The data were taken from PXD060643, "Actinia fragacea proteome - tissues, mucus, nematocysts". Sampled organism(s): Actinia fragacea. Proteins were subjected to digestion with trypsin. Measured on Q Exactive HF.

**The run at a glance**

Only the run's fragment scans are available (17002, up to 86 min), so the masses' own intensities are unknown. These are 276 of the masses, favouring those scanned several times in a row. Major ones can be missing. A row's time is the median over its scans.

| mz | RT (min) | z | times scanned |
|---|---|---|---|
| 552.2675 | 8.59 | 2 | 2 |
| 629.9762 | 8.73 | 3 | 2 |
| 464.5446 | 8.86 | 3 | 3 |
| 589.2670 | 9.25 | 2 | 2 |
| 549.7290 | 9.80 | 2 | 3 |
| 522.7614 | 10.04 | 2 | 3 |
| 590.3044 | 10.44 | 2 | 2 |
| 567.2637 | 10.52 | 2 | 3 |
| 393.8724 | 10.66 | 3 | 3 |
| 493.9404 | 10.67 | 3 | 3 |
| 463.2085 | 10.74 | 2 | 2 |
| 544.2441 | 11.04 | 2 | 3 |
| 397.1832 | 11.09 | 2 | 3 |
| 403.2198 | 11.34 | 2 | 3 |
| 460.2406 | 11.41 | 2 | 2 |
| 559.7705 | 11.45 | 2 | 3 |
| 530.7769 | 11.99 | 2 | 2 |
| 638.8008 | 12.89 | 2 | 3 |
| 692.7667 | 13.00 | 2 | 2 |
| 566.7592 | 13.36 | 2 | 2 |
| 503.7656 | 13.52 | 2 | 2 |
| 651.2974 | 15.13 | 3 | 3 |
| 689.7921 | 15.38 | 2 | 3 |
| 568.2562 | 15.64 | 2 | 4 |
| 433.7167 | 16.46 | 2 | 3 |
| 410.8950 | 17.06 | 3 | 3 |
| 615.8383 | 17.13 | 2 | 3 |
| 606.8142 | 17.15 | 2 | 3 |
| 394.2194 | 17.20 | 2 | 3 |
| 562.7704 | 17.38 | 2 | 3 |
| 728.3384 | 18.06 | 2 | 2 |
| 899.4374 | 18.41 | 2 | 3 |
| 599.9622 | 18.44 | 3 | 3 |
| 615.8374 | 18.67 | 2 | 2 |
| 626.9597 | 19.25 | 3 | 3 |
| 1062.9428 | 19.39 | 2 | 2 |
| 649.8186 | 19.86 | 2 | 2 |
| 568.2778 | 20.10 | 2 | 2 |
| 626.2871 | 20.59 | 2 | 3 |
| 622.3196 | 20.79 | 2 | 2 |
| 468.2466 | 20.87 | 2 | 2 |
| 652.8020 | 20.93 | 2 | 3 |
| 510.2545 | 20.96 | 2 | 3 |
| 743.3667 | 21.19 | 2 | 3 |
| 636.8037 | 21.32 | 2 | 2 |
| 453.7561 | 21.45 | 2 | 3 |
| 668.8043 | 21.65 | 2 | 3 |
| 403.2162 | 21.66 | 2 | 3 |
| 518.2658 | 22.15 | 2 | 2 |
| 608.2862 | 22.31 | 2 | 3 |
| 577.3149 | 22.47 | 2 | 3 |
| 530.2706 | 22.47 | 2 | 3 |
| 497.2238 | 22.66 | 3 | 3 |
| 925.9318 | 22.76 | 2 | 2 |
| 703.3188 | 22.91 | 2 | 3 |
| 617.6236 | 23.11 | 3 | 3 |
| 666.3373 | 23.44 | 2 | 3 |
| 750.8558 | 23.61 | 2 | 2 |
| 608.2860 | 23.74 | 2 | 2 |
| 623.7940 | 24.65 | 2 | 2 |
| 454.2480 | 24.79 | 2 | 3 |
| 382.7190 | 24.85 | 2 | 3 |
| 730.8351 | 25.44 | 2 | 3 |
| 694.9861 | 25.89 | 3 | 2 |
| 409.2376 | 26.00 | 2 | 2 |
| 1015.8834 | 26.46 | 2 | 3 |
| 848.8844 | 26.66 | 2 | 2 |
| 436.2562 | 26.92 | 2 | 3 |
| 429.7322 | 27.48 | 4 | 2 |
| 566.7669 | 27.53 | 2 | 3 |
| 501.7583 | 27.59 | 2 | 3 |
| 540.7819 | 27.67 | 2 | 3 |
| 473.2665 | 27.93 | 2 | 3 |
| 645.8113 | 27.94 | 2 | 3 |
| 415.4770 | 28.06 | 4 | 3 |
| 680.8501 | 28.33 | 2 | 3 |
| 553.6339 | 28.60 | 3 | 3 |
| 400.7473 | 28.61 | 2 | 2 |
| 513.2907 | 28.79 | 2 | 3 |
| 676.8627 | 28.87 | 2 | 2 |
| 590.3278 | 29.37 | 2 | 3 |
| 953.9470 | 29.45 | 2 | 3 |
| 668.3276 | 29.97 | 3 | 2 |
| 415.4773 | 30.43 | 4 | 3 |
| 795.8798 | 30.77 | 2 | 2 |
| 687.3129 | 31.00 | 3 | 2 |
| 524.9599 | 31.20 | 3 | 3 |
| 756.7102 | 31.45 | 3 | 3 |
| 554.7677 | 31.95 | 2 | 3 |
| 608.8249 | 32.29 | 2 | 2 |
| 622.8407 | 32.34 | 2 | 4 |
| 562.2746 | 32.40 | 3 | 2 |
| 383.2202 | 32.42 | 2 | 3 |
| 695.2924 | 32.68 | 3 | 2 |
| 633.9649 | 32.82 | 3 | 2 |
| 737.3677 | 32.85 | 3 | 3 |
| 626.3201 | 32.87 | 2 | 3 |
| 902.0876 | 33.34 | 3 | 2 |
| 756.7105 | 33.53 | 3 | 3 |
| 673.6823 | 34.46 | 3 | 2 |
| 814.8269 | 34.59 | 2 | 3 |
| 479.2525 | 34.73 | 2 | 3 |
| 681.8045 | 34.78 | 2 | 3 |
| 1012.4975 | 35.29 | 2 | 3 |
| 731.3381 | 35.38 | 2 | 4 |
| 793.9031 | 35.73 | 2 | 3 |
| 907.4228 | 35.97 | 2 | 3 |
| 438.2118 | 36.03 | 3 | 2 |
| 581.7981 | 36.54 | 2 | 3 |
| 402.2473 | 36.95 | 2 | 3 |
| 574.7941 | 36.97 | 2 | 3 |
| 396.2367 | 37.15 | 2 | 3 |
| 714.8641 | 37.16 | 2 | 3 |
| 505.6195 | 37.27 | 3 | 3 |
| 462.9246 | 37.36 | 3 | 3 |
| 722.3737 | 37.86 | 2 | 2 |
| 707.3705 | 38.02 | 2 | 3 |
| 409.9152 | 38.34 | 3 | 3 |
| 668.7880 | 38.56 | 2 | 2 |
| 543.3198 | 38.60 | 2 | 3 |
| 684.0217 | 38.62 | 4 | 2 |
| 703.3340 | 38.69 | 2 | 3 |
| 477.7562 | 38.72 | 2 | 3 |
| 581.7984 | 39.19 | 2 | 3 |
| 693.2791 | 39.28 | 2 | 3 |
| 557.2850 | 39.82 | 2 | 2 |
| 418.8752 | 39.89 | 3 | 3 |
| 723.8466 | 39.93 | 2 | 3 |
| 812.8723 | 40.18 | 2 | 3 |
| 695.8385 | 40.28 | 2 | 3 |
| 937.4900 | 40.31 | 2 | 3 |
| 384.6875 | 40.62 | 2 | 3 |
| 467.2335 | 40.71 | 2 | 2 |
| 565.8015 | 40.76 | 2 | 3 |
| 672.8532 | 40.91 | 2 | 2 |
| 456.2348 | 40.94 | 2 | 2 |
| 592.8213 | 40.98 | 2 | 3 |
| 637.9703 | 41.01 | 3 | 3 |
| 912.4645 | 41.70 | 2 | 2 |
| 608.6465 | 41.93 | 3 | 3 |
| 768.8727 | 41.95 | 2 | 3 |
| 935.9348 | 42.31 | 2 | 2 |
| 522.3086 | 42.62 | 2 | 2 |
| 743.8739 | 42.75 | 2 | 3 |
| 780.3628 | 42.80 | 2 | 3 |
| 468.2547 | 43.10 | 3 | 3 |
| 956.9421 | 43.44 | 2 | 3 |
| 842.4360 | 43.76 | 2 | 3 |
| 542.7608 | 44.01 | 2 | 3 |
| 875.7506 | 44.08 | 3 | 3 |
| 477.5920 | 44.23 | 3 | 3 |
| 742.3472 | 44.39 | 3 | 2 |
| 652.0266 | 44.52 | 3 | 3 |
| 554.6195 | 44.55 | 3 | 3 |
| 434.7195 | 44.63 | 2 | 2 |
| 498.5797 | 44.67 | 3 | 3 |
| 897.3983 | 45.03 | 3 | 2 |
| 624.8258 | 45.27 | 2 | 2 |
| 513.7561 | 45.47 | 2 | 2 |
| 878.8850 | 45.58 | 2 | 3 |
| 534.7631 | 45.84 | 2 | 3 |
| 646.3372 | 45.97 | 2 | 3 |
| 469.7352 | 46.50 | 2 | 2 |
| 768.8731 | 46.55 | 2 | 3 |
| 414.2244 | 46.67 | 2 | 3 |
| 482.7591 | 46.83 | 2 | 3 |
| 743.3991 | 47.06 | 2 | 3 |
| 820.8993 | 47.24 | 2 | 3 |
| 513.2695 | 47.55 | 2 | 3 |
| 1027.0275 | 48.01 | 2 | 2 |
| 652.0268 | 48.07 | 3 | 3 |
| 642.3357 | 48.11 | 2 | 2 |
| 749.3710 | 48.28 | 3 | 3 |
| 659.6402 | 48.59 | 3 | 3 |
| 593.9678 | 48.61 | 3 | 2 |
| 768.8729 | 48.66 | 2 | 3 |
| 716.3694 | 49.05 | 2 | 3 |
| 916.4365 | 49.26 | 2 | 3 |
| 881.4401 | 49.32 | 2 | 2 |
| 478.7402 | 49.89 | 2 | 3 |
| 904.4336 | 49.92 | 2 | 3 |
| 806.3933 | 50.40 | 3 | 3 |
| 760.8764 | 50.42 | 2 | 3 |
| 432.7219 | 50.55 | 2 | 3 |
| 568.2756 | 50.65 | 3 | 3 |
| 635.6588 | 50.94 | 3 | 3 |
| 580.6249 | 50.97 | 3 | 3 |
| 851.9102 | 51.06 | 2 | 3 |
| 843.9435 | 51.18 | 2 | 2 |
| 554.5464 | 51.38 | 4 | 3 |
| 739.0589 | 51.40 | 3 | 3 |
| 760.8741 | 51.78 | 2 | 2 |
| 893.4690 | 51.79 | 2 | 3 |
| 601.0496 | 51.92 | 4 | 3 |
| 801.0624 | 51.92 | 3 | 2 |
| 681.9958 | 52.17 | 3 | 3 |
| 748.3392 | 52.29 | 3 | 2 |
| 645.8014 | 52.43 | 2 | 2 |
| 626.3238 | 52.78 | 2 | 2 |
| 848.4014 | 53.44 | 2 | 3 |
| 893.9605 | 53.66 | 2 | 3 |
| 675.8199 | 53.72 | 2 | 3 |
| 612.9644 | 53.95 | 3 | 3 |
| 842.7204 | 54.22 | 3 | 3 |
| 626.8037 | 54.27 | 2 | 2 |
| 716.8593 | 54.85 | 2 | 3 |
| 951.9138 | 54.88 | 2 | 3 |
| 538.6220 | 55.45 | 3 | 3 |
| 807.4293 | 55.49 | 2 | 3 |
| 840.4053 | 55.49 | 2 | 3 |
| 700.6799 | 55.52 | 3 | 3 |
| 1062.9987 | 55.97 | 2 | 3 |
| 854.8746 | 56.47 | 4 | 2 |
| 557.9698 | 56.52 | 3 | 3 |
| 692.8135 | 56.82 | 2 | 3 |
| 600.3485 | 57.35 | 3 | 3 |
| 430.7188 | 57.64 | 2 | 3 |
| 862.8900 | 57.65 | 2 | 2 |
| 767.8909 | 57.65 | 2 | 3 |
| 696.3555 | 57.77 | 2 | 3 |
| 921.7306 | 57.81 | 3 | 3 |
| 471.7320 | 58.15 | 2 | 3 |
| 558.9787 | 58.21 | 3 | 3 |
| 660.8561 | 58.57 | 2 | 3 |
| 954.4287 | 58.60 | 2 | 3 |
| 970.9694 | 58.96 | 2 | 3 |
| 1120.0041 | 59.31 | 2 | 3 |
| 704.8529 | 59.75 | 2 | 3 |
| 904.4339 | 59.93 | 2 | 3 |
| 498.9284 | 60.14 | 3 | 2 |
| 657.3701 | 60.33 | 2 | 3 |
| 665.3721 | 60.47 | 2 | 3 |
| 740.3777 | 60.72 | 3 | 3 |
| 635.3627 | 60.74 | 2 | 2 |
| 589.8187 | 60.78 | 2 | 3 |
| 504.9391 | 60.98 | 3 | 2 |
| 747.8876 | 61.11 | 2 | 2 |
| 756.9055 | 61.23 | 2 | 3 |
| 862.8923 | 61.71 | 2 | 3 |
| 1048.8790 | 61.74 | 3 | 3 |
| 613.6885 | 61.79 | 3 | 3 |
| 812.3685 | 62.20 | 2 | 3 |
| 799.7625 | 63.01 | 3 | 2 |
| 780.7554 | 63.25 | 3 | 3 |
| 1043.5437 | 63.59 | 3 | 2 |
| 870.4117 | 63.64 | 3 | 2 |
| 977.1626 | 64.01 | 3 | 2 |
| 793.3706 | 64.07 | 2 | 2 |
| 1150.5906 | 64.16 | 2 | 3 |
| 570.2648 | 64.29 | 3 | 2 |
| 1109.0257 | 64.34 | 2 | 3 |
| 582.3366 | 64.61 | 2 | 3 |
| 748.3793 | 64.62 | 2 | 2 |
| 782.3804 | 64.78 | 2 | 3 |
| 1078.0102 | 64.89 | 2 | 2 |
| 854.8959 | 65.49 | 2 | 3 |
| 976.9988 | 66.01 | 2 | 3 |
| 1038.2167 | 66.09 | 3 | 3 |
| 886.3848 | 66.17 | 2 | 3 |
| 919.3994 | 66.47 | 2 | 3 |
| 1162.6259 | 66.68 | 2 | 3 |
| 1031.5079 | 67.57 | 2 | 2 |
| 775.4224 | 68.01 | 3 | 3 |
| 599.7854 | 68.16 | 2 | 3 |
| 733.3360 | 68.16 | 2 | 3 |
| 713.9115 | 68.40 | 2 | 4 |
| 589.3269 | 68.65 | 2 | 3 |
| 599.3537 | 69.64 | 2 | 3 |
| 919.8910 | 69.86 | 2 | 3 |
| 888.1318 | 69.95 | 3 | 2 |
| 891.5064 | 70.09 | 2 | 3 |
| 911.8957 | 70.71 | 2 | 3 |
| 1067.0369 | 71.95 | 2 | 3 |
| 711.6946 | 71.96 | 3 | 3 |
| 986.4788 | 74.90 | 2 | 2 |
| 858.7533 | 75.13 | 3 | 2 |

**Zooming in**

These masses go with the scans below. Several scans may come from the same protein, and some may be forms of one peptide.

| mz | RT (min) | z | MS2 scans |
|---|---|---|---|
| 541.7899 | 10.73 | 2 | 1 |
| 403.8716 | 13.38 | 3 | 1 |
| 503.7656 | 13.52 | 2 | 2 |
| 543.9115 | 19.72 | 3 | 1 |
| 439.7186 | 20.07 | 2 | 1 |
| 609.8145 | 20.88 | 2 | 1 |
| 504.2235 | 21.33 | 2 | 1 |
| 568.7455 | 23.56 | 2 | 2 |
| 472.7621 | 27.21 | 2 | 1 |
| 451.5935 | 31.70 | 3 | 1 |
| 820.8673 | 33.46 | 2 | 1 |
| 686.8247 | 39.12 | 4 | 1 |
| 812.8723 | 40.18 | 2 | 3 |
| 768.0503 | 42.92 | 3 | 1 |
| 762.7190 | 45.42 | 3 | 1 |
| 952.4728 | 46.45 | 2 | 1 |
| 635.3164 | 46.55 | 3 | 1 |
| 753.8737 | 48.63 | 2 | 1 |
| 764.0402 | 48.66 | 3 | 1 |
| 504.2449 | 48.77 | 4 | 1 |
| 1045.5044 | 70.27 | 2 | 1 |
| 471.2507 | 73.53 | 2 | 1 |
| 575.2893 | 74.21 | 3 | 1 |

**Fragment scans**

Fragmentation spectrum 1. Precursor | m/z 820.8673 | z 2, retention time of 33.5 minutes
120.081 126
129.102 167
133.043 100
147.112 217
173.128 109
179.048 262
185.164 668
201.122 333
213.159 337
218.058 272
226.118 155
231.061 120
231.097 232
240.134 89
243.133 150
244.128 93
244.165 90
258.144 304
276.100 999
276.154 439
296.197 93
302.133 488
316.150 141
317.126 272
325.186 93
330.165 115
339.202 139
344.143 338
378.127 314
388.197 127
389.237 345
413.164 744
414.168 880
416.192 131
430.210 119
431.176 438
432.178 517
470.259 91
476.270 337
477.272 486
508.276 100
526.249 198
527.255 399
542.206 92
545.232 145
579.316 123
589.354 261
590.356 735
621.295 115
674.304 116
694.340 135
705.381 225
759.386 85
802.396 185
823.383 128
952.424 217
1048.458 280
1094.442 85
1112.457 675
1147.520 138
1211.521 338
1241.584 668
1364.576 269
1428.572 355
Candidate peptides:
1. IVGC(cam)VC(cam)EEDATM(ox)IK, 99%
Source protein: Cytochrome c oxidase subunit 5B, mitochondrial-like (LOC116293576, A0A6P8HW62, Actinia tenebrosa)
Annotation: 129.102 [y1-H2O], 133.043 [Imm-C(cam)], 147.112 [y1], 185.164 [a2], 213.159 [b2], 430.210 [b4], 508.276 [y4], 579.316 [y5], 694.340 [y6], 759.386 [y7-CH4SO], 823.383 [y7], 952.424 [y8], 1048.458 [y9-CH4SO], 1094.442 [y9-H2O], 1112.457 [y9], 1147.520 [y10-CH4SO], 1211.521 [y10], 1364.576 [y12-CH4SO], 1428.572 [y12]

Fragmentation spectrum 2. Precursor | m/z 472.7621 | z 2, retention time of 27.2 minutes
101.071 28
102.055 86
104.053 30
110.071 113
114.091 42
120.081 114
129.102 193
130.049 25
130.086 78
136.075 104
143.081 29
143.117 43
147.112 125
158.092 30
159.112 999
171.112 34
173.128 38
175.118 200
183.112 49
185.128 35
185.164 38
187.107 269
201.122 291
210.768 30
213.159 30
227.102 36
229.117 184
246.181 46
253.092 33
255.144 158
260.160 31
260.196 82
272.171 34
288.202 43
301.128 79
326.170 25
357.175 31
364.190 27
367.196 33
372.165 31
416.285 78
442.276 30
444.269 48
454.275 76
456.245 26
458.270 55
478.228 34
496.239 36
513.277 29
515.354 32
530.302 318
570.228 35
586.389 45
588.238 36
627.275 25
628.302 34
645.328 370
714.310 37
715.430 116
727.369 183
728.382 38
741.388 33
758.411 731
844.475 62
Candidate peptides:
1. SVLDNQLR, 98%
Source protein: Early endosome antigen 1-like (LOC116305142, A0A6P8IUA8, Actinia tenebrosa)
Annotation: 101.071 [Imm-Q], 158.092 [y1-NH3], 159.112 [a2], 175.118 [y1], 185.164 [int(VL-CO)], 187.107 [b2], 213.159 [int(VL)], 288.202 [y2], 513.277 [y4-NH3], 530.302 [y4], 628.302 [y5-NH3], 645.328 [y5], 741.388 [y6-NH3], 758.411 [y6]
Another precursor seems to contribute: VEEAVGVLK, charge 2, m/z 472.28; its peaks: 147.112 [y1], 229.117 [b2], 260.196 [y2], 416.285 [y4], 515.354 [y5], 586.389 [y6], 715.430 [y7], 844.475 [y8]

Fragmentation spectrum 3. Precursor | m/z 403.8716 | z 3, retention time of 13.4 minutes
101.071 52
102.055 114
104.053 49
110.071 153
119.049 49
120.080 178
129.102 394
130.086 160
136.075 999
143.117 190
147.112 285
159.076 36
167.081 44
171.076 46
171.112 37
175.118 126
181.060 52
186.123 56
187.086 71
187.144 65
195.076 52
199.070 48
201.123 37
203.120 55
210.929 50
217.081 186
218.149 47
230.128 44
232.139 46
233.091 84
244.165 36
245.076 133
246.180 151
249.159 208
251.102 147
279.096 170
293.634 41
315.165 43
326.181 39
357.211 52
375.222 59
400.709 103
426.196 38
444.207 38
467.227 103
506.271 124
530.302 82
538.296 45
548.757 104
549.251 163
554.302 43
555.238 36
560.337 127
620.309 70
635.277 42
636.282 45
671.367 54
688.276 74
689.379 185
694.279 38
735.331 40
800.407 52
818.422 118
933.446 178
Candidate peptides:
1. LYDEEGKEVK, 99%
Source protein: Glutamic acid-rich protein-like (LOC116308865, A0A6P8J654, Actinia tenebrosa)
Annotation: 102.055 [Imm-E], 129.102 [y1-H2O], 130.086 [y1-NH3], 136.075 [Imm-Y], 147.112 [y1], 186.123 [int(GK)], 217.081 [int(DE-CO)], 245.076 [int(DE)], 246.180 [y2], 249.159 [a2], 251.102 [int(YD-CO)], 279.096 [int(YD)], 315.165 [int(EGK)], 357.211 [y3-H2O], 375.222 [y3], 400.709 [y7-H2O++], 444.207 [int(EEGK)], 467.227 [y8++], 548.757 [y9++], 560.337 [y5], 671.367 [y6-H2O], 689.379 [y6], 800.407 [y7-H2O], 818.422 [y7], 933.446 [y8]

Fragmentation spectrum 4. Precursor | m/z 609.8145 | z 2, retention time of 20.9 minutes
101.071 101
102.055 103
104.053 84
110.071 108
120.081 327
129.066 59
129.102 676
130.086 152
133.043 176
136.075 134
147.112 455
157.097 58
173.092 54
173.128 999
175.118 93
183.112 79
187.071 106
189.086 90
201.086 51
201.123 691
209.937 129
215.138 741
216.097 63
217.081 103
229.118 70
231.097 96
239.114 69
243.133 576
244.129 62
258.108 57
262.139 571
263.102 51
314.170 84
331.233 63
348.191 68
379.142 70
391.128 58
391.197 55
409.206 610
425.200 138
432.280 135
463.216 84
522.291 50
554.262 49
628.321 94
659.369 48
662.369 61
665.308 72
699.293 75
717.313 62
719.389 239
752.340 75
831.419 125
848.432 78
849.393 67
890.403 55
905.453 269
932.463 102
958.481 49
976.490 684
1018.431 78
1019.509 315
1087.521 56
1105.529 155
Candidate peptides:
1. IEAGEGTETAIK, 99%
Source protein: Early endosome antigen 1-like (LOC116305142, A0A6P8IUA8, Actinia tenebrosa)
Annotation: 102.055 [Imm-E], 129.102 [y1-H2O], 130.086 [y1-NH3], 147.112 [y1], 215.138 [a2], 243.133 [b2], 258.108 [int(EAG)], 314.170 [b3], 331.233 [y3], 432.280 [y4], 662.369 [y6], 719.389 [y7], 848.432 [y8], 905.453 [y9], 958.481 [y10-H2O], 976.490 [y10], 1087.521 [y11-H2O], 1105.529 [y11]

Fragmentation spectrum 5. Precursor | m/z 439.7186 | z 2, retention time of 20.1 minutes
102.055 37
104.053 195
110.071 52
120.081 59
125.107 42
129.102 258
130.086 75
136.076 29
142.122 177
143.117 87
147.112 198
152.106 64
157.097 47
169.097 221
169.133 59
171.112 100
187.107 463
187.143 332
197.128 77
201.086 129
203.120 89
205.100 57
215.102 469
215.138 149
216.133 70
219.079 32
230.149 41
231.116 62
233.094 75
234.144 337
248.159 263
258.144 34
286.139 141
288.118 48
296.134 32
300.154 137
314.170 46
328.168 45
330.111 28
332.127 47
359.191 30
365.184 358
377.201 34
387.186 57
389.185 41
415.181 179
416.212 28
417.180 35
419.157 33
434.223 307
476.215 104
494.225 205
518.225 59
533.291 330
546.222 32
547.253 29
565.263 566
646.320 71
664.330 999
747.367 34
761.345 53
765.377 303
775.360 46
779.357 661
Candidate peptides:
1. VDVAEMSK, 99%
Source protein: Glutamic acid-rich protein-like (LOC116308865, A0A6P8J654, Actinia tenebrosa)
Annotation: 102.055 [Imm-E], 104.053 [Imm-M], 129.102 [y1-H2O], 130.086 [y1-NH3], 143.117 [int(VA-CO)], 147.112 [y1], 171.112 [int(VA)], 187.107 [a2], 201.086 [int(AE)], 215.102 [b2], 216.133 [y2-H2O], 219.079 [int(MS)], 234.144 [y2], 286.139 [int(DVA)], 300.154 [int(VAE)], 314.170 [b3], 332.127 [int(AEM)], 365.184 [y3], 415.181 [int(DVAE)], 419.157 [int(AEMS)], 476.215 [y4-H2O], 494.225 [y4], 547.253 [y5-H2O], 565.263 [y5], 646.320 [y6-H2O], 664.330 [y6], 761.345 [y7-H2O], 779.357 [y7]

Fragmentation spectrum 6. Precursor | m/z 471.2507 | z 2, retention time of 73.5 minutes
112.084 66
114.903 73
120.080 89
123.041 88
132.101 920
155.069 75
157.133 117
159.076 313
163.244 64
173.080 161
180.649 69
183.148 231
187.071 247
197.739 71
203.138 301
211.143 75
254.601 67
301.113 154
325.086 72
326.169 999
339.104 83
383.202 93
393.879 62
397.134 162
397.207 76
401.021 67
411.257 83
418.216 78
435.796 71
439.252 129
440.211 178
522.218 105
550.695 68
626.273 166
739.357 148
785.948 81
Candidate peptides:
1. DANPIDIAL, 99%
Source protein: Cytochrome c oxidase subunit 5B, mitochondrial-like (LOC116293576, A0A6P8HW62, Actinia tenebrosa)
Annotation: 132.101 [y1], 159.076 [a2], 187.071 [b2], 203.138 [y2], 301.113 [b3], 326.169 [int(PID)], 439.252 [int(PIDI)], 440.211 [int(NPID)], 626.273 [b6], 739.357 [b7]

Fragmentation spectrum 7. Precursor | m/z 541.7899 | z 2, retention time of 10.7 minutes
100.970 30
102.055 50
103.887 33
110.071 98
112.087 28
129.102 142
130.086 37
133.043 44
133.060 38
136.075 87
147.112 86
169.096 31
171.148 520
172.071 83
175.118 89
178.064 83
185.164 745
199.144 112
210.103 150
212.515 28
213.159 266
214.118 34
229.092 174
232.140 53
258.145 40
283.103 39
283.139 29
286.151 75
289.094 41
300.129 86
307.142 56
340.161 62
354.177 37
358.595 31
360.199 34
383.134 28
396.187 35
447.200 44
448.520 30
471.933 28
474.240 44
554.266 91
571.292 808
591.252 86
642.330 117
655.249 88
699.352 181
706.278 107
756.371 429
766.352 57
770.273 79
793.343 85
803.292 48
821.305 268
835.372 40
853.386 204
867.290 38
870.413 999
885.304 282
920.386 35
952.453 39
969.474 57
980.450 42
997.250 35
Candidate peptides:
1. LVNGGAPNQGR, 99%
Source protein: Deleted in malignant brain tumors 1 protein-like (LOC116299051, A0A6P8I4Q3, Actinia tenebrosa)
Annotation: 112.087 [Imm-R-NH3], 169.096 [int(AP)], 172.071 [int(NG)], 175.118 [y1], 185.164 [a2], 213.159 [b2], 214.118 [int(VN)], 229.092 [int(NGG)], 232.140 [y2], 283.139 [int(APN)], 286.151 [y5++], 300.129 [int(NQG)], 340.161 [int(PNQ)], 360.199 [y3], 474.240 [y4], 554.266 [y5-NH3], 571.292 [y5], 642.330 [y6], 699.352 [y7], 756.371 [y8], 853.386 [y9-NH3], 870.413 [y9], 952.453 [y10-NH3], 969.474 [y10]

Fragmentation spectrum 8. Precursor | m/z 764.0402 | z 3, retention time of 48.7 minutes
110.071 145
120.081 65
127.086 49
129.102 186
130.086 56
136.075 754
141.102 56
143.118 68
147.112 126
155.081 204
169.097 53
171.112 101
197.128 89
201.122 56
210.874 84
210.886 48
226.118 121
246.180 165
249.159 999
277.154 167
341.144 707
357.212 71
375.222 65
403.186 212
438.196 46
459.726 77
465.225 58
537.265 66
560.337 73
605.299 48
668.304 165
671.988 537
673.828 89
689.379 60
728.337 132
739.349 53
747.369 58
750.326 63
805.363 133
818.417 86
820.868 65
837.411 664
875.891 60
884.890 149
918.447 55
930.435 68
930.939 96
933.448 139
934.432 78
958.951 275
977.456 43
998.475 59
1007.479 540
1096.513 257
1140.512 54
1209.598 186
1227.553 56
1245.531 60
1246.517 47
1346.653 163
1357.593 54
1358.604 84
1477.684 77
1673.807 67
Compared with scan 3, the neutral mass is about 1080.51 Da heavier. Shared peaks include that scan's y1, y2, y3, y5, y6, y7 and y8. Moved by the same mass, divided by the ion's charge: scan 3's y8++ to 1007.479 (y18++ here).
Candidate peptides:
1. YIPGADPVMHLYDEEGKEVK, 99%
Source protein: Glutamic acid-rich protein-like (LOC116308865, A0A6P8J654, Actinia tenebrosa)
Annotation: 110.071 [Imm-H], 127.086 [int(PG-CO)], 129.102 [y1-H2O], 130.086 [y1-NH3], 136.075 [Imm-Y], 147.112 [y1], 155.081 [int(PG)], 197.128 [int(PV)], 226.118 [int(PGA)], 246.180 [y2], 249.159 [a2], 277.154 [b2], 341.144 [int(PGAD)], 357.212 [y3-H2O], 375.222 [y3], 438.196 [int(PGADP)], 465.225 [int(PVMH)], 537.265 [int(PGADPV)], 560.337 [y5], 605.299 [y10++], 671.988 [y18+++], 673.828 [y11++], 689.379 [y6], 739.349 [y12++], 818.417 [y7], 837.411 [y14++], 930.435 [y16++], 930.939 [y16++ 13C], 933.448 [y8], 958.951 [y17++], 998.475 [y18-H2O++], 1007.479 [y18++], 1096.513 [y9], 1209.598 [y10], 1346.653 [y11], 1477.684 [y12], 1673.807 [y14]

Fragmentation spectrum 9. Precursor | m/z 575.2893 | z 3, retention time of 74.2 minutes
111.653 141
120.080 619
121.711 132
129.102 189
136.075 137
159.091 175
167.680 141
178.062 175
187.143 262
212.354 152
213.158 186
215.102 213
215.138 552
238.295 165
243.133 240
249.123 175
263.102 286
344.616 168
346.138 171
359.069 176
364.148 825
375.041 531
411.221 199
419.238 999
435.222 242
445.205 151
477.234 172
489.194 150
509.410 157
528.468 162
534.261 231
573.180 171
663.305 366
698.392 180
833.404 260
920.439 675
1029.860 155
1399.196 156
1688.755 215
Candidate peptides:
1. LEYDAVISGIEDPFR, 90%
Source protein: Cytochrome c oxidase subunit 5B, mitochondrial-like (LOC116293576, A0A6P8HW62, Actinia tenebrosa)
Annotation: 120.080 [Imm-F], 136.075 [Imm-Y], 215.138 [a2], 243.133 [b2], 419.238 [y3], 489.194 [int(EDPF)], 534.261 [y4], 663.305 [y5], 833.404 [y7], 920.439 [y8]

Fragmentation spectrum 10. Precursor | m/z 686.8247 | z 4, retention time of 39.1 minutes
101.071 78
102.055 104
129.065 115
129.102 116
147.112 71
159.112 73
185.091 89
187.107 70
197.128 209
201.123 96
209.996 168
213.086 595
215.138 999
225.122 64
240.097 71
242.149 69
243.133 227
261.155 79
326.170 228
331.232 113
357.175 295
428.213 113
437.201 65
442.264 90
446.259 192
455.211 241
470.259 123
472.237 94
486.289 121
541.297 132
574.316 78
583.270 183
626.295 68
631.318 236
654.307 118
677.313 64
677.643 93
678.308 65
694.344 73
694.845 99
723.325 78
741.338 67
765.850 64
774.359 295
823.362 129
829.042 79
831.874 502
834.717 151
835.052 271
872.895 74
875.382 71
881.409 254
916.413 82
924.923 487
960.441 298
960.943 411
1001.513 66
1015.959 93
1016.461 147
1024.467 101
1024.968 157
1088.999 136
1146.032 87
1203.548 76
Candidate peptides:
1. EIPDIEQASVDC(cam)NTRPC(cam)KPSWNK, 99%
Source protein: A disintegrin and metalloproteinase with thrombospondin motifs 16-like (LOC116307800, A0A6P8J221, Actinia tenebrosa)
Annotation: 101.071 [Imm-Q], 102.055 [a1], 129.102 [y1-H2O], 147.112 [y1], 159.112 [int(SV-CO)], 185.091 [int(PS)], 187.107 [int(SV)], 213.086 [int(PD)], 215.138 [a2], 225.122 [b2-H2O], 243.133 [b2], 261.155 [y2], 326.170 [int(IPD)], 437.201 [b4-H2O], 455.211 [b4], 583.270 [int(PDIEQ)], 631.318 [y5], 654.307 [int(PDIEQA)], 694.344 [y11++], 694.845 [y11++ 13C], 765.850 [y12-NH3++], 774.359 [y12++], 823.362 [y13-NH3++], 831.874 [y13++], 834.717 [y21+++], 835.052 [y21+++ 13C], 872.895 [y14-NH3++], 881.409 [y14++], 916.413 [y15-NH3++], 924.923 [y15++], 960.441 [y16++], 960.943 [y16++ 13C], 1015.959 [y17-NH3++], 1016.461 [y17-NH3++ 13C], 1024.467 [y17++], 1024.968 [y17++ 13C], 1088.999 [y18++]

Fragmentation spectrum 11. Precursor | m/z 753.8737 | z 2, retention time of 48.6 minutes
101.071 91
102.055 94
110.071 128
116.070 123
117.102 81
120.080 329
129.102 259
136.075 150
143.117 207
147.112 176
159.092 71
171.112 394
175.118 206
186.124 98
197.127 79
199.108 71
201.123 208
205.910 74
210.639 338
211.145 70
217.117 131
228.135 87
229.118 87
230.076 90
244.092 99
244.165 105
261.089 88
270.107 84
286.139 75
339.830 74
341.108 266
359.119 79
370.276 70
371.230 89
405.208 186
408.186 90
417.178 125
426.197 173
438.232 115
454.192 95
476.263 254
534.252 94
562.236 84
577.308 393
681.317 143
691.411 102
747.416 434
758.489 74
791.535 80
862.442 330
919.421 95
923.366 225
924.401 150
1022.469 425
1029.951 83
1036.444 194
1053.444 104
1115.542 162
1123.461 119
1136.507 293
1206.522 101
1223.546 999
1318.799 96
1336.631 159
Candidate peptides:
1. VAISNC(cam)DGLTGMIR, 99%
Source protein: A disintegrin and metalloproteinase with thrombospondin motifs 16-like (LOC116307800, A0A6P8J221, Actinia tenebrosa)
Annotation: 143.117 [a2], 171.112 [b2], 175.118 [y1], 201.123 [int(IS)], 286.139 [int(DGL)], 371.230 [b4], 476.263 [y4], 577.308 [y5], 747.416 [y7], 862.442 [y8], 1022.469 [y9], 1136.507 [y10], 1206.522 [y11-NH3], 1223.546 [y11], 1336.631 [y12]

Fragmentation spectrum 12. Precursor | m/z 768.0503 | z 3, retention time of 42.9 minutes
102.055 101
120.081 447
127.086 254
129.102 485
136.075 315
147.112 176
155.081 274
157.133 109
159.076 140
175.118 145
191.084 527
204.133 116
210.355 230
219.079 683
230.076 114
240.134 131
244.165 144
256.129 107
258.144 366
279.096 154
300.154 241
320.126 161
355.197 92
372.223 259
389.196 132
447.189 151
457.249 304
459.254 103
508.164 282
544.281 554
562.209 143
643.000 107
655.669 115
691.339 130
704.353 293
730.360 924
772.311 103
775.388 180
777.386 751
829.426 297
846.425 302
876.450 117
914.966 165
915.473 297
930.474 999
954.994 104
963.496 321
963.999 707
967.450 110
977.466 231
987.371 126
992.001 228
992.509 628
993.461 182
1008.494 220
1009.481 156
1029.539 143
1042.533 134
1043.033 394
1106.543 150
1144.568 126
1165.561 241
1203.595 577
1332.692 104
Candidate peptides:
1. M(ox)ATGPPGTLEKPTEVPTAFGER, 90%
Source protein: Cytochrome c oxidase subunit 5B, mitochondrial-like (LOC116293576, A0A6P8HW62, Actinia tenebrosa)
Annotation: 102.055 [Imm-E], 120.081 [Imm-F], 155.081 [b2-CH4SO], 175.118 [y1], 191.084 [a2], 219.079 [b2], 256.129 [b3-CH4SO], 320.126 [b3], 355.197 [int(EKP)], 389.196 [y7++], 777.386 [y7], 829.426 [y15-NH3++], 876.450 [y8], 914.966 [y17++], 915.473 [y17++ 13C], 963.496 [y18++], 963.999 [y18++ 13C], 992.001 [y19++], 1042.533 [y20++], 1106.543 [y10], 1203.595 [y11]
Another precursor seems to contribute: ALDM(ox)IMAASGEQVGK, charge 2, m/z 768.87; its peaks: 147.112 [y1], 204.133 [y2], 300.154 [b3], 447.189 [b4], 704.353 [y7], 775.388 [y8], 846.425 [y9], 977.466 [y10]

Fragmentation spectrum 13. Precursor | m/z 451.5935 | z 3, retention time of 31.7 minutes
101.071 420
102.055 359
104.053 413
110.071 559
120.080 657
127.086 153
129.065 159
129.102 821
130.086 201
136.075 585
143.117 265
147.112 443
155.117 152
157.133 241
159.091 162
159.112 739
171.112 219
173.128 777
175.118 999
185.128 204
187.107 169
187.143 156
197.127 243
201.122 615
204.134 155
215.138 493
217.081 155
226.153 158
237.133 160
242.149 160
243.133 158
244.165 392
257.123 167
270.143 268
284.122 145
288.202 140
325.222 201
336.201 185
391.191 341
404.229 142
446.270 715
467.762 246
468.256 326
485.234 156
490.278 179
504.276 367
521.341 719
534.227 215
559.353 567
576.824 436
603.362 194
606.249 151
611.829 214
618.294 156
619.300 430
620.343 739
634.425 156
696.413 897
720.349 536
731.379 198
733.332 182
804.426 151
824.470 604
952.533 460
Candidate peptides:
1. ISSLQQHISALR, 99%
Source protein: Early endosome antigen 1-like (LOC116305142, A0A6P8IUA8, Actinia tenebrosa)
Annotation: 101.071 [Imm-Q], 110.071 [Imm-H], 173.128 [a2], 175.118 [y1], 201.122 [b2], 270.143 [b3-H2O], 288.202 [y2], 404.229 [y7-NH3++], 446.270 [y4], 467.762 [y8-H2O++], 468.256 [y8-NH3++], 559.353 [y5], 576.824 [y10++], 611.829 [y11-NH3++], 620.343 [y11++], 696.413 [y6], 824.470 [y7], 952.533 [y8]

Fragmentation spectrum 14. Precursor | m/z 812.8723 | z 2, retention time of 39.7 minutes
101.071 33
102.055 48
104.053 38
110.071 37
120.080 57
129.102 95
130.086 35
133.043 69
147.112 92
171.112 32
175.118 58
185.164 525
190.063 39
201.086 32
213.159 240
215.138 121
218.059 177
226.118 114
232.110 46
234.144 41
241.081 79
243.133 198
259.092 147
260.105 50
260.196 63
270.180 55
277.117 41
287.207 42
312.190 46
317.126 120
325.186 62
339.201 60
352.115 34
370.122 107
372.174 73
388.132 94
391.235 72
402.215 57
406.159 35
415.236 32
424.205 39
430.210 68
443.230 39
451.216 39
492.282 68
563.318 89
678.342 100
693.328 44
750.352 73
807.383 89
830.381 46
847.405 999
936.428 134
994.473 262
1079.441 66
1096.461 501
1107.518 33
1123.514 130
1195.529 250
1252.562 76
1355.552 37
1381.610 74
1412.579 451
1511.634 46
Compared with scan 1, this peptide measures about 15.99 Da lighter. Recurring here: scan 1's b2, b4 and y1. Moved by the same mass: scan 1's y4 to 492.282, y5 to 563.318, y6 to 678.342, y7 to 807.383, y8 to 936.428.
Candidate peptides:
1. IVGC(cam)VC(cam)EEDATMIK, 99%
Source protein: Cytochrome c oxidase subunit 5B, mitochondrial-like (LOC116293576, A0A6P8HW62, Actinia tenebrosa)
Annotation: 102.055 [Imm-E], 104.053 [Imm-M], 129.102 [y1-H2O], 130.086 [y1-NH3], 133.043 [Imm-C(cam)], 147.112 [y1], 185.164 [a2], 190.063 [int(GC(cam)-CO)], 213.159 [b2], 218.059 [int(GC(cam))], 232.110 [int(C(cam)V-CO)], 241.081 [int(EE-H2O)], 259.092 [int(EE)], 260.105 [int(C(cam)V)], 260.196 [y2], 270.180 [b3], 317.126 [int(VGC(cam))], 391.235 [y3], 402.215 [a4], 430.210 [b4], 492.282 [y4], 563.318 [y5], 678.342 [y6], 807.383 [y7], 936.428 [y8], 1079.441 [y9-NH3], 1096.461 [y9], 1195.529 [y10], 1355.552 [y11], 1412.579 [y12], 1511.634 [y13]

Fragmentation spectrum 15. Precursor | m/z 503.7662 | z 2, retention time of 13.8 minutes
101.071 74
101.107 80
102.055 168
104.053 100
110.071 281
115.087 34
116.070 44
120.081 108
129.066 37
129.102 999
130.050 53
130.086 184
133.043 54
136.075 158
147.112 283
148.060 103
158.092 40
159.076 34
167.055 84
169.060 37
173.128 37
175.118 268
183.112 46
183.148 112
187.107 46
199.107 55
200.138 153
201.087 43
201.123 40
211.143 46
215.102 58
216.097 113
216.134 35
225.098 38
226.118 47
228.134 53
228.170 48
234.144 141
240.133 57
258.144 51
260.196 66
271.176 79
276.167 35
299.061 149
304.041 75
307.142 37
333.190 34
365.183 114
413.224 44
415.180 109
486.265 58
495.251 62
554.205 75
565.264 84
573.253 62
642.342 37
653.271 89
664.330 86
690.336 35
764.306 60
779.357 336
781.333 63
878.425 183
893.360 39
Relative to scan 5, this peptide measures about 128.10 Da heavier. Recurring here: scan 5's y1, y2, y3, y5, y6 and y7.
Candidate peptides:
1. KVDVAEMSK, 99%
Source protein: Glutamic acid-rich protein-like (LOC116308865, A0A6P8J654, Actinia tenebrosa)
Annotation: 101.107 [a1], 102.055 [Imm-E], 104.053 [Imm-M], 129.102 [y1-H2O], 130.086 [y1-NH3], 147.112 [y1], 211.143 [b2-NH3], 216.134 [y2-H2O], 228.170 [b2], 234.144 [y2], 365.183 [y3], 415.180 [int(DVAE)], 495.251 [parent-NH3++], 565.264 [y5], 642.342 [b6], 664.330 [y6], 779.357 [y7], 878.425 [y8]

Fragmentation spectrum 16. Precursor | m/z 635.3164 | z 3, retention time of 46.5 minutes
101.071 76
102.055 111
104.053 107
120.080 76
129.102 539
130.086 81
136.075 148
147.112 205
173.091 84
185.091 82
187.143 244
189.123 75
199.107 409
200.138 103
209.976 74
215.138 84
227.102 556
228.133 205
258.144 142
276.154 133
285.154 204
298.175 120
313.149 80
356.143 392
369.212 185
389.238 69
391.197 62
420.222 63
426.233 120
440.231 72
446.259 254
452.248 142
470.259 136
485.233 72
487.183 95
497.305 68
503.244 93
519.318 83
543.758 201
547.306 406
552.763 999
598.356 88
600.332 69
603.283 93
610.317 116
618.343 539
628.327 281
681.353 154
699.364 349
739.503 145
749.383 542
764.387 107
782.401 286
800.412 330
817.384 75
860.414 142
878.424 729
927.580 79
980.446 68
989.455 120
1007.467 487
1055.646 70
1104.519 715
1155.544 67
Candidate peptides:
1. DSKPSIATPEEMATGLEK, 99%
Source protein: Cytochrome c oxidase subunit 5B, mitochondrial-like (LOC116293576, A0A6P8HW62, Actinia tenebrosa)
Annotation: 102.055 [Imm-E], 104.053 [Imm-M], 129.102 [y1-H2O], 130.086 [y1-NH3], 147.112 [y1], 173.091 [int(AT)], 185.091 [int(PS)], 199.107 [int(TP)], 227.102 [int(PE)], 258.144 [y2-H2O], 276.154 [y2], 298.175 [int(PSI)], 313.149 [b3-H2O], 356.143 [int(PEE)], 369.212 [int(PSIA)], 389.238 [y3], 440.231 [b9-H2O++], 446.259 [y4], 470.259 [int(PSIAT)], 487.183 [int(PEEM)], 543.758 [y10-H2O++], 547.306 [y5], 552.763 [y10++], 600.332 [y6-H2O], 603.283 [y11++], 610.317 [b6-H2O], 618.343 [y6], 628.327 [b6], 681.353 [b7-H2O], 699.364 [b7], 749.383 [y7], 782.401 [b8-H2O], 800.412 [b8], 860.414 [y8-H2O], 878.424 [y8], 989.455 [y9-H2O], 1007.467 [y9], 1104.519 [y10], 1155.544 [b11]

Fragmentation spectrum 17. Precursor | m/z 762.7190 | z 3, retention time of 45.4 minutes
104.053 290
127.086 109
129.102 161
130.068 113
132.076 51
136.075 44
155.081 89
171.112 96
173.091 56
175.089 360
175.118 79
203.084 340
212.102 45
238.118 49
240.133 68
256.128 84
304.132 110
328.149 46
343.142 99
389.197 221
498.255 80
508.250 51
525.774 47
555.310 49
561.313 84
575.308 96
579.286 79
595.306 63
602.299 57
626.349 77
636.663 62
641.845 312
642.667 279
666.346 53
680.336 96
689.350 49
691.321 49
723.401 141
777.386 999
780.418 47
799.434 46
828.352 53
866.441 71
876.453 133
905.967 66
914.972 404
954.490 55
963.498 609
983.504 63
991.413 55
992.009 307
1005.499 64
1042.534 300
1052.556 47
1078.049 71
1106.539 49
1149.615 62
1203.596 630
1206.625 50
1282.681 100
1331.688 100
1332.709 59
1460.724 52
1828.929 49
Relative to scan 12, the neutral mass is about 15.99 Da lighter. Recurring here: scan 12's y1, y7, y7++, y8, y10, y11, y17++ and y20++. Shifted by that mass: that scan's b2 to 203.084, b3 to 304.132.
Candidate peptides:
1. MATGPPGTLEKPTEVPTAFGER, 99%
Source protein: Cytochrome c oxidase subunit 5B, mitochondrial-like (LOC116293576, A0A6P8HW62, Actinia tenebrosa)
Annotation: 104.053 [Imm-M], 127.086 [int(GP-CO)], 155.081 [int(GP)], 173.091 [int(AT)], 175.089 [a2], 175.118 [y1], 203.084 [b2], 238.118 [int(TGP-H2O)], 256.128 [int(TGP)], 304.132 [b3], 328.149 [int(PTE)], 343.142 [b4-H2O], 389.197 [y7++], 498.255 [int(PGTLE)], 508.250 [y4], 579.286 [y5], 595.306 [int(PPGTLE)], 602.299 [y11++], 626.349 [int(PGTLEK)], 666.346 [y12++], 680.336 [y6], 777.386 [y7], 866.441 [y16++], 876.453 [y8], 905.967 [y17-H2O++], 914.972 [y17++], 1005.499 [y9], 1042.534 [y20++], 1078.049 [y21++], 1106.539 [y10], 1203.596 [y11], 1331.688 [y12], 1460.724 [y13], 1828.929 [y17]

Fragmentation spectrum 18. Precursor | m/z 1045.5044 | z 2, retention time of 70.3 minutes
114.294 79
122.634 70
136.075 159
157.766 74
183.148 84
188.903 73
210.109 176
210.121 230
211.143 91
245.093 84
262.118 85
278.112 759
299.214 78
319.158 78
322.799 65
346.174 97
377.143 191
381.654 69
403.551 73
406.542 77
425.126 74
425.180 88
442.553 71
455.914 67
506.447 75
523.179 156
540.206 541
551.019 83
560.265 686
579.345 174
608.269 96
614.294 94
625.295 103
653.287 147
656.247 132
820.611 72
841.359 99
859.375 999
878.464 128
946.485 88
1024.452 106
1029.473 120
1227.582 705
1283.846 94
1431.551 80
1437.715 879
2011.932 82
Candidate peptides:
1. YNFDIPLPTGLP(ox)GEP(ox)GADGK, 40%
Source protein: Collagen alpha-5(IV) chain-like (LOC116303504, A0A6P8IPW2, Actinia tenebrosa), if the peptide is right
Annotation: 136.075 [Imm-Y], 183.148 [int(IP-CO)], 211.143 [int(IP)], 262.118 [int(NF)], 278.112 [b2], 319.158 [y3], 377.143 [int(NFD)], 425.180 [b3], 523.179 [b4-NH3], 540.206 [b4], 560.265 [y6], 579.345 [int(PLPTGL)], 614.294 [y13++], 625.295 [a5], 653.287 [b5], 841.359 [y9-H2O], 859.375 [y9], 1029.473 [y11], 1227.582 [y13], 1437.715 [y15]

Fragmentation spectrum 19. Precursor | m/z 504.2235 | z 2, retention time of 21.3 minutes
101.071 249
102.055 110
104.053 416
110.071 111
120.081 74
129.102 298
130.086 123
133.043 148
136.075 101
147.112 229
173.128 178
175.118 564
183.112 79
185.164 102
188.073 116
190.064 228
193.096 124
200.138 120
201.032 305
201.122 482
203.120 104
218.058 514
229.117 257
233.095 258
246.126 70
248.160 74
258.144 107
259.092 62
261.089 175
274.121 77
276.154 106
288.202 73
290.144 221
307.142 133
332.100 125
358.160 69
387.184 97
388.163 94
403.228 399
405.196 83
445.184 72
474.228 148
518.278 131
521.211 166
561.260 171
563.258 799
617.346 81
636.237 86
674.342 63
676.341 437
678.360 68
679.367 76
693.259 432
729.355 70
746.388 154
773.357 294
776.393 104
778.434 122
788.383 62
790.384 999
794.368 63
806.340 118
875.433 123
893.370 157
Candidate peptides:
1. GC(cam)NLC(cam)IDR, 99%
Source protein: Uncharacterized protein ZK643.6-like (LOC116300132, A0A6P8I9R6, Actinia tenebrosa)
Annotation: 133.043 [Imm-C(cam)], 175.118 [y1], 190.064 [a2], 218.058 [b2], 290.144 [y2], 332.100 [b3], 387.184 [y6-NH3++], 388.163 [int(C(cam)NL)], 403.228 [y3], 445.184 [b4], 563.258 [y4], 676.341 [y5], 773.357 [y6-NH3], 790.384 [y6]

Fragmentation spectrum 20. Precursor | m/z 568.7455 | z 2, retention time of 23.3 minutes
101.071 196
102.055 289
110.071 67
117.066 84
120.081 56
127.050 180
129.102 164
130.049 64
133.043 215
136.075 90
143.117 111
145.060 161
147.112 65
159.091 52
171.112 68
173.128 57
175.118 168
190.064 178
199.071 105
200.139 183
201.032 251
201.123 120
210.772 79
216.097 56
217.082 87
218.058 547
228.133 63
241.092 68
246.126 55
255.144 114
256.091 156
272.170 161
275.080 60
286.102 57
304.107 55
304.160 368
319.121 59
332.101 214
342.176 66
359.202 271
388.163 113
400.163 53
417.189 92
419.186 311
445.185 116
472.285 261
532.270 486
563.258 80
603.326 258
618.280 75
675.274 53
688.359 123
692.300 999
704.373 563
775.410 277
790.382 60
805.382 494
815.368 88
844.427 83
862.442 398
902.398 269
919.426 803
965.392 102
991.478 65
Relative to scan 19, this peptide measures about 129.04 Da heavier. Shared peaks include scan 19's b2, b3 and b4. Moved by the same mass: scan 19's y1 to 304.160 (y2 here), y2 to 419.186 (y3 here), y3 to 532.270 (y4 here), y4 to 692.300 (y5 here), y5 to 805.382 (y6 here).
Candidate peptides:
1. GC(cam)NLC(cam)IDRE, 99%
Source protein: Uncharacterized protein ZK643.6-like (LOC116300132, A0A6P8I9R6, Actinia tenebrosa)
Annotation: 102.055 [Imm-E], 130.049 [y1-H2O], 133.043 [Imm-C(cam)], 190.064 [a2], 200.139 [int(NL-CO)], 218.058 [b2], 228.133 [int(NL)], 275.080 [int(C(cam)N)], 304.107 [a3], 304.160 [y2], 332.101 [b3], 388.163 [int(C(cam)NL)], 417.189 [a4], 419.186 [y3], 445.185 [b4], 532.270 [y4], 675.274 [y5-NH3], 692.300 [y5], 805.382 [y6], 902.398 [y7-NH3], 919.426 [y7]

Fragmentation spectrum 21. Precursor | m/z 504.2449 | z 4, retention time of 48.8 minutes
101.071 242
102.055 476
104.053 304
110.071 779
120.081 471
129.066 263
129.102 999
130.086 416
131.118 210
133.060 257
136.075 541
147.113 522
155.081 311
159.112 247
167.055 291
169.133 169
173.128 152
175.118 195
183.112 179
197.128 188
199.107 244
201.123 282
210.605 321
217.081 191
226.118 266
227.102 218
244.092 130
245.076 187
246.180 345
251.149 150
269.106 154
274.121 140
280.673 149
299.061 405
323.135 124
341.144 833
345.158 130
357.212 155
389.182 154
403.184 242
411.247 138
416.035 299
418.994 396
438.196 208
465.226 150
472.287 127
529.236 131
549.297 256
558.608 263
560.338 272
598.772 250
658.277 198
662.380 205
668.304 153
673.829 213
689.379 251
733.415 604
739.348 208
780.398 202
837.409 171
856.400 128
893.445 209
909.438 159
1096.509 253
Against scan 8, this peptide measures about 276.15 Da lighter. Recurring here: that scan's y1, y2, y5, y6, y9, y11++, y12++ and y14++.
Candidate peptides:
1. PGADPVMHLYDEEGKEVK, 99%
Source protein: Glutamic acid-rich protein-like (LOC116308865, A0A6P8J654, Actinia tenebrosa)
Annotation: 101.071 [int(GA-CO)], 102.055 [Imm-E], 104.053 [Imm-M], 110.071 [Imm-H], 129.066 [int(GA)], 129.102 [y1-H2O], 130.086 [y1-NH3], 136.075 [Imm-Y], 147.113 [y1], 155.081 [b2], 169.133 [int(PV-CO)], 197.128 [int(PV)], 217.081 [int(DE-CO)], 226.118 [b3], 244.092 [int(GAD)], 245.076 [int(DE)], 246.180 [y2], 251.149 [int(HL)], 269.106 [int(MH)], 280.673 [y5++], 323.135 [b4-H2O], 341.144 [b4], 357.212 [y3-H2O], 403.184 [b8++], 438.196 [b5], 465.226 [int(PVMH)], 529.236 [int(HLYD)], 558.608 [y14+++], 560.338 [y5], 598.772 [b11++], 668.304 [b7], 673.829 [y11++], 689.379 [y6], 739.348 [y12++], 837.409 [y14++], 1096.509 [y9]

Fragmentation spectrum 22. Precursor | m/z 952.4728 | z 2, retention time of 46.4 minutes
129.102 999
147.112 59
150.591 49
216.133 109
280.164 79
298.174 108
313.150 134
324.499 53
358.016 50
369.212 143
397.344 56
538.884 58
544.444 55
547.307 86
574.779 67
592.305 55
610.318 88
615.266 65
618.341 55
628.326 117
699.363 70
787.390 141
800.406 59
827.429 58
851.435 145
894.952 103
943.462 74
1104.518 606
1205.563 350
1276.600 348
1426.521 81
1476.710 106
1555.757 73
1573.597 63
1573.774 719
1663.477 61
The same neutral mass as scan 16, in a different charge state and at about the same time. Shared peaks include scan 16's b6, b7, b8, y1, y5, y6 and y10.
Candidate peptides:
1. DSKPSIATPEEMATGLEK, 99%
Source protein: Cytochrome c oxidase subunit 5B, mitochondrial-like (LOC116293576, A0A6P8HW62, Actinia tenebrosa)
Annotation: 129.102 [y1-H2O], 147.112 [y1], 216.133 [int(SK)], 280.164 [int(PSI-H2O)], 298.174 [int(PSI)], 313.150 [b3-H2O], 369.212 [int(PSIA)], 547.307 [y5], 610.318 [b6-H2O], 618.341 [y6], 628.326 [b6], 699.363 [b7], 787.390 [y15++], 800.406 [b8], 851.435 [y16++], 894.952 [y17++], 943.462 [parent-H2O++], 1104.518 [y10], 1205.563 [y11], 1276.600 [y12], 1476.710 [y14], 1555.757 [y15-H2O], 1573.774 [y15]

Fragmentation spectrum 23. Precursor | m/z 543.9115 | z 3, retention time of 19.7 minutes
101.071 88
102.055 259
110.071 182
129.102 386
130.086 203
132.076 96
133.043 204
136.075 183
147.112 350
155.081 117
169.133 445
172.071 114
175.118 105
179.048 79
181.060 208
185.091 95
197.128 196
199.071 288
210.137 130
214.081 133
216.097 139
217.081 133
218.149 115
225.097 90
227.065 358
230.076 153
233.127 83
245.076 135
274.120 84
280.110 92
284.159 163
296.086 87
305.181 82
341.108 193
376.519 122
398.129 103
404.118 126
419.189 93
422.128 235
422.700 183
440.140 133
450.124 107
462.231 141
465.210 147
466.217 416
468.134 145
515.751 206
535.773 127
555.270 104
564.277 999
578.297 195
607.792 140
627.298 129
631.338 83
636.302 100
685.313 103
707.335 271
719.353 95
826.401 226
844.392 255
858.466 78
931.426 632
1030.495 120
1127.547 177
Candidate peptides:
1. EDNGSPVSHELC(cam)SAK, 99%
Source protein: A disintegrin and metalloproteinase with thrombospondin motifs 16-like (LOC116307800, A0A6P8J221, Actinia tenebrosa)
Annotation: 102.055 [a1], 110.071 [Imm-H], 129.102 [y1-H2O], 130.086 [y1-NH3], 133.043 [Imm-C(cam)], 147.112 [y1], 169.133 [int(PV-CO)], 172.071 [int(NG)], 185.091 [int(SP)], 197.128 [int(PV)], 217.081 [a2], 218.149 [y2], 225.097 [int(SH)], 227.065 [b2-H2O], 230.076 [int(DN)], 245.076 [b2], 274.120 [int(LC(cam))], 284.159 [int(SPV)], 305.181 [y3], 341.108 [b3-H2O], 398.129 [b4-H2O], 422.700 [y7++], 465.210 [y4], 466.217 [y8++], 515.751 [y9++], 555.270 [y10-H2O++], 564.277 [y10++], 578.297 [y5], 607.792 [y11++], 627.298 [y12-H2O++], 636.302 [y12++], 707.335 [y6], 844.392 [y7], 931.426 [y8], 1030.495 [y9], 1127.547 [y10]

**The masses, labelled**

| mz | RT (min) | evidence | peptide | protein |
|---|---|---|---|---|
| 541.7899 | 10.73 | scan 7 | LVNGGAPNQGR | Deleted in malignant brain tumors 1 protein-like (A0A6P8I4Q3) |
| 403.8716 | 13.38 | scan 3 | LYDEEGKEVK | Glutamic acid-rich protein-like (A0A6P8J654) |
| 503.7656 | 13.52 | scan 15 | KVDVAEMSK | Glutamic acid-rich protein-like (A0A6P8J654) |
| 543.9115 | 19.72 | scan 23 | EDNGSPVSHELC(cam)SAK | A disintegrin and metalloproteinase with thrombospondin motifs 16-like (A0A6P8J221) |
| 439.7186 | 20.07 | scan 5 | VDVAEMSK | Glutamic acid-rich protein-like (A0A6P8J654) |
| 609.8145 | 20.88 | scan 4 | IEAGEGTETAIK | Early endosome antigen 1-like (A0A6P8IUA8) |
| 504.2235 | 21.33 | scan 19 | GC(cam)NLC(cam)IDR | Uncharacterized protein ZK643.6-like (A0A6P8I9R6) |
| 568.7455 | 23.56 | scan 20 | GC(cam)NLC(cam)IDRE | Uncharacterized protein ZK643.6-like (A0A6P8I9R6) |
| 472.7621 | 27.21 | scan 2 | SVLDNQLR | Early endosome antigen 1-like (A0A6P8IUA8) |
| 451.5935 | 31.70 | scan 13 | ISSLQQHISALR | Early endosome antigen 1-like (A0A6P8IUA8) |
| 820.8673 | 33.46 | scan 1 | IVGC(cam)VC(cam)EEDATM(ox)IK | Cytochrome c oxidase subunit 5B, mitochondrial-like (A0A6P8HW62) |
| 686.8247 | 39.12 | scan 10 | EIPDIEQASVDC(cam)NTRPC(cam)KPSWNK | A disintegrin and metalloproteinase with thrombospondin motifs 16-like (A0A6P8J221) |
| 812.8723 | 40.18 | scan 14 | IVGC(cam)VC(cam)EEDATMIK | Cytochrome c oxidase subunit 5B, mitochondrial-like (A0A6P8HW62) |
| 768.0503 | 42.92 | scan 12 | M(ox)ATGPPGTLEKPTEVPTAFGER | Cytochrome c oxidase subunit 5B, mitochondrial-like (A0A6P8HW62) |
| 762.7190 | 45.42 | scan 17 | MATGPPGTLEKPTEVPTAFGER | Cytochrome c oxidase subunit 5B, mitochondrial-like (A0A6P8HW62) |
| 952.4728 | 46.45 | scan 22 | DSKPSIATPEEMATGLEK | Cytochrome c oxidase subunit 5B, mitochondrial-like (A0A6P8HW62) |
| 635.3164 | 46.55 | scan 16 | DSKPSIATPEEMATGLEK | Cytochrome c oxidase subunit 5B, mitochondrial-like (A0A6P8HW62) |
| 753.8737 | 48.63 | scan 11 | VAISNC(cam)DGLTGMIR | A disintegrin and metalloproteinase with thrombospondin motifs 16-like (A0A6P8J221) |
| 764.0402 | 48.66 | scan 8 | YIPGADPVMHLYDEEGKEVK | Glutamic acid-rich protein-like (A0A6P8J654) |
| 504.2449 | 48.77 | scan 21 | PGADPVMHLYDEEGKEVK | Glutamic acid-rich protein-like (A0A6P8J654) |
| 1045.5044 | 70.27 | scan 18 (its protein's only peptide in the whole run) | YNFDIPLPTGLP(ox)GEP(ox)GADGK (only a guess) | Collagen alpha-5(IV) chain-like (A0A6P8IPW2), if the peptide is right (rests on one peptide) |
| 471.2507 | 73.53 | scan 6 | DANPIDIAL | Cytochrome c oxidase subunit 5B, mitochondrial-like (A0A6P8HW62) |
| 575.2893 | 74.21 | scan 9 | LEYDAVISGIEDPFR | Cytochrome c oxidase subunit 5B, mitochondrial-like (A0A6P8HW62) |

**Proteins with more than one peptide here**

- Scans 1, 6, 9, 12, 14, 16, 17 and 22: 5 peptides of Cytochrome c oxidase subunit 5B, mitochondrial-like (LOC116293576, A0A6P8HW62, Actinia tenebrosa). These scans cover residues 39-71, 74-109 and 131-139 of its 139 residues.
- Scans 2, 4 and 13: 3 peptides of Early endosome antigen 1-like (LOC116305142, A0A6P8IUA8, Actinia tenebrosa). These scans cover residues 330-341, 509-520 and 619-626 of its 963 residues.
- Scans 3, 5, 8, 15 and 21: 5 peptides of Glutamic acid-rich protein-like (LOC116308865, A0A6P8J654, Actinia tenebrosa). These scans cover residues 56-84 of its 157 residues.
- Scans 10, 11 and 23: 3 peptides of A disintegrin and metalloproteinase with thrombospondin motifs 16-like (LOC116307800, A0A6P8J221, Actinia tenebrosa). These scans cover residues 171-184 and 902-939 of its 1059 residues.
- Scans 19 and 20: 2 peptides of Uncharacterized protein ZK643.6-like (LOC116300132, A0A6P8I9R6, Actinia tenebrosa). These scans cover residues 150-158 of its 158 residues.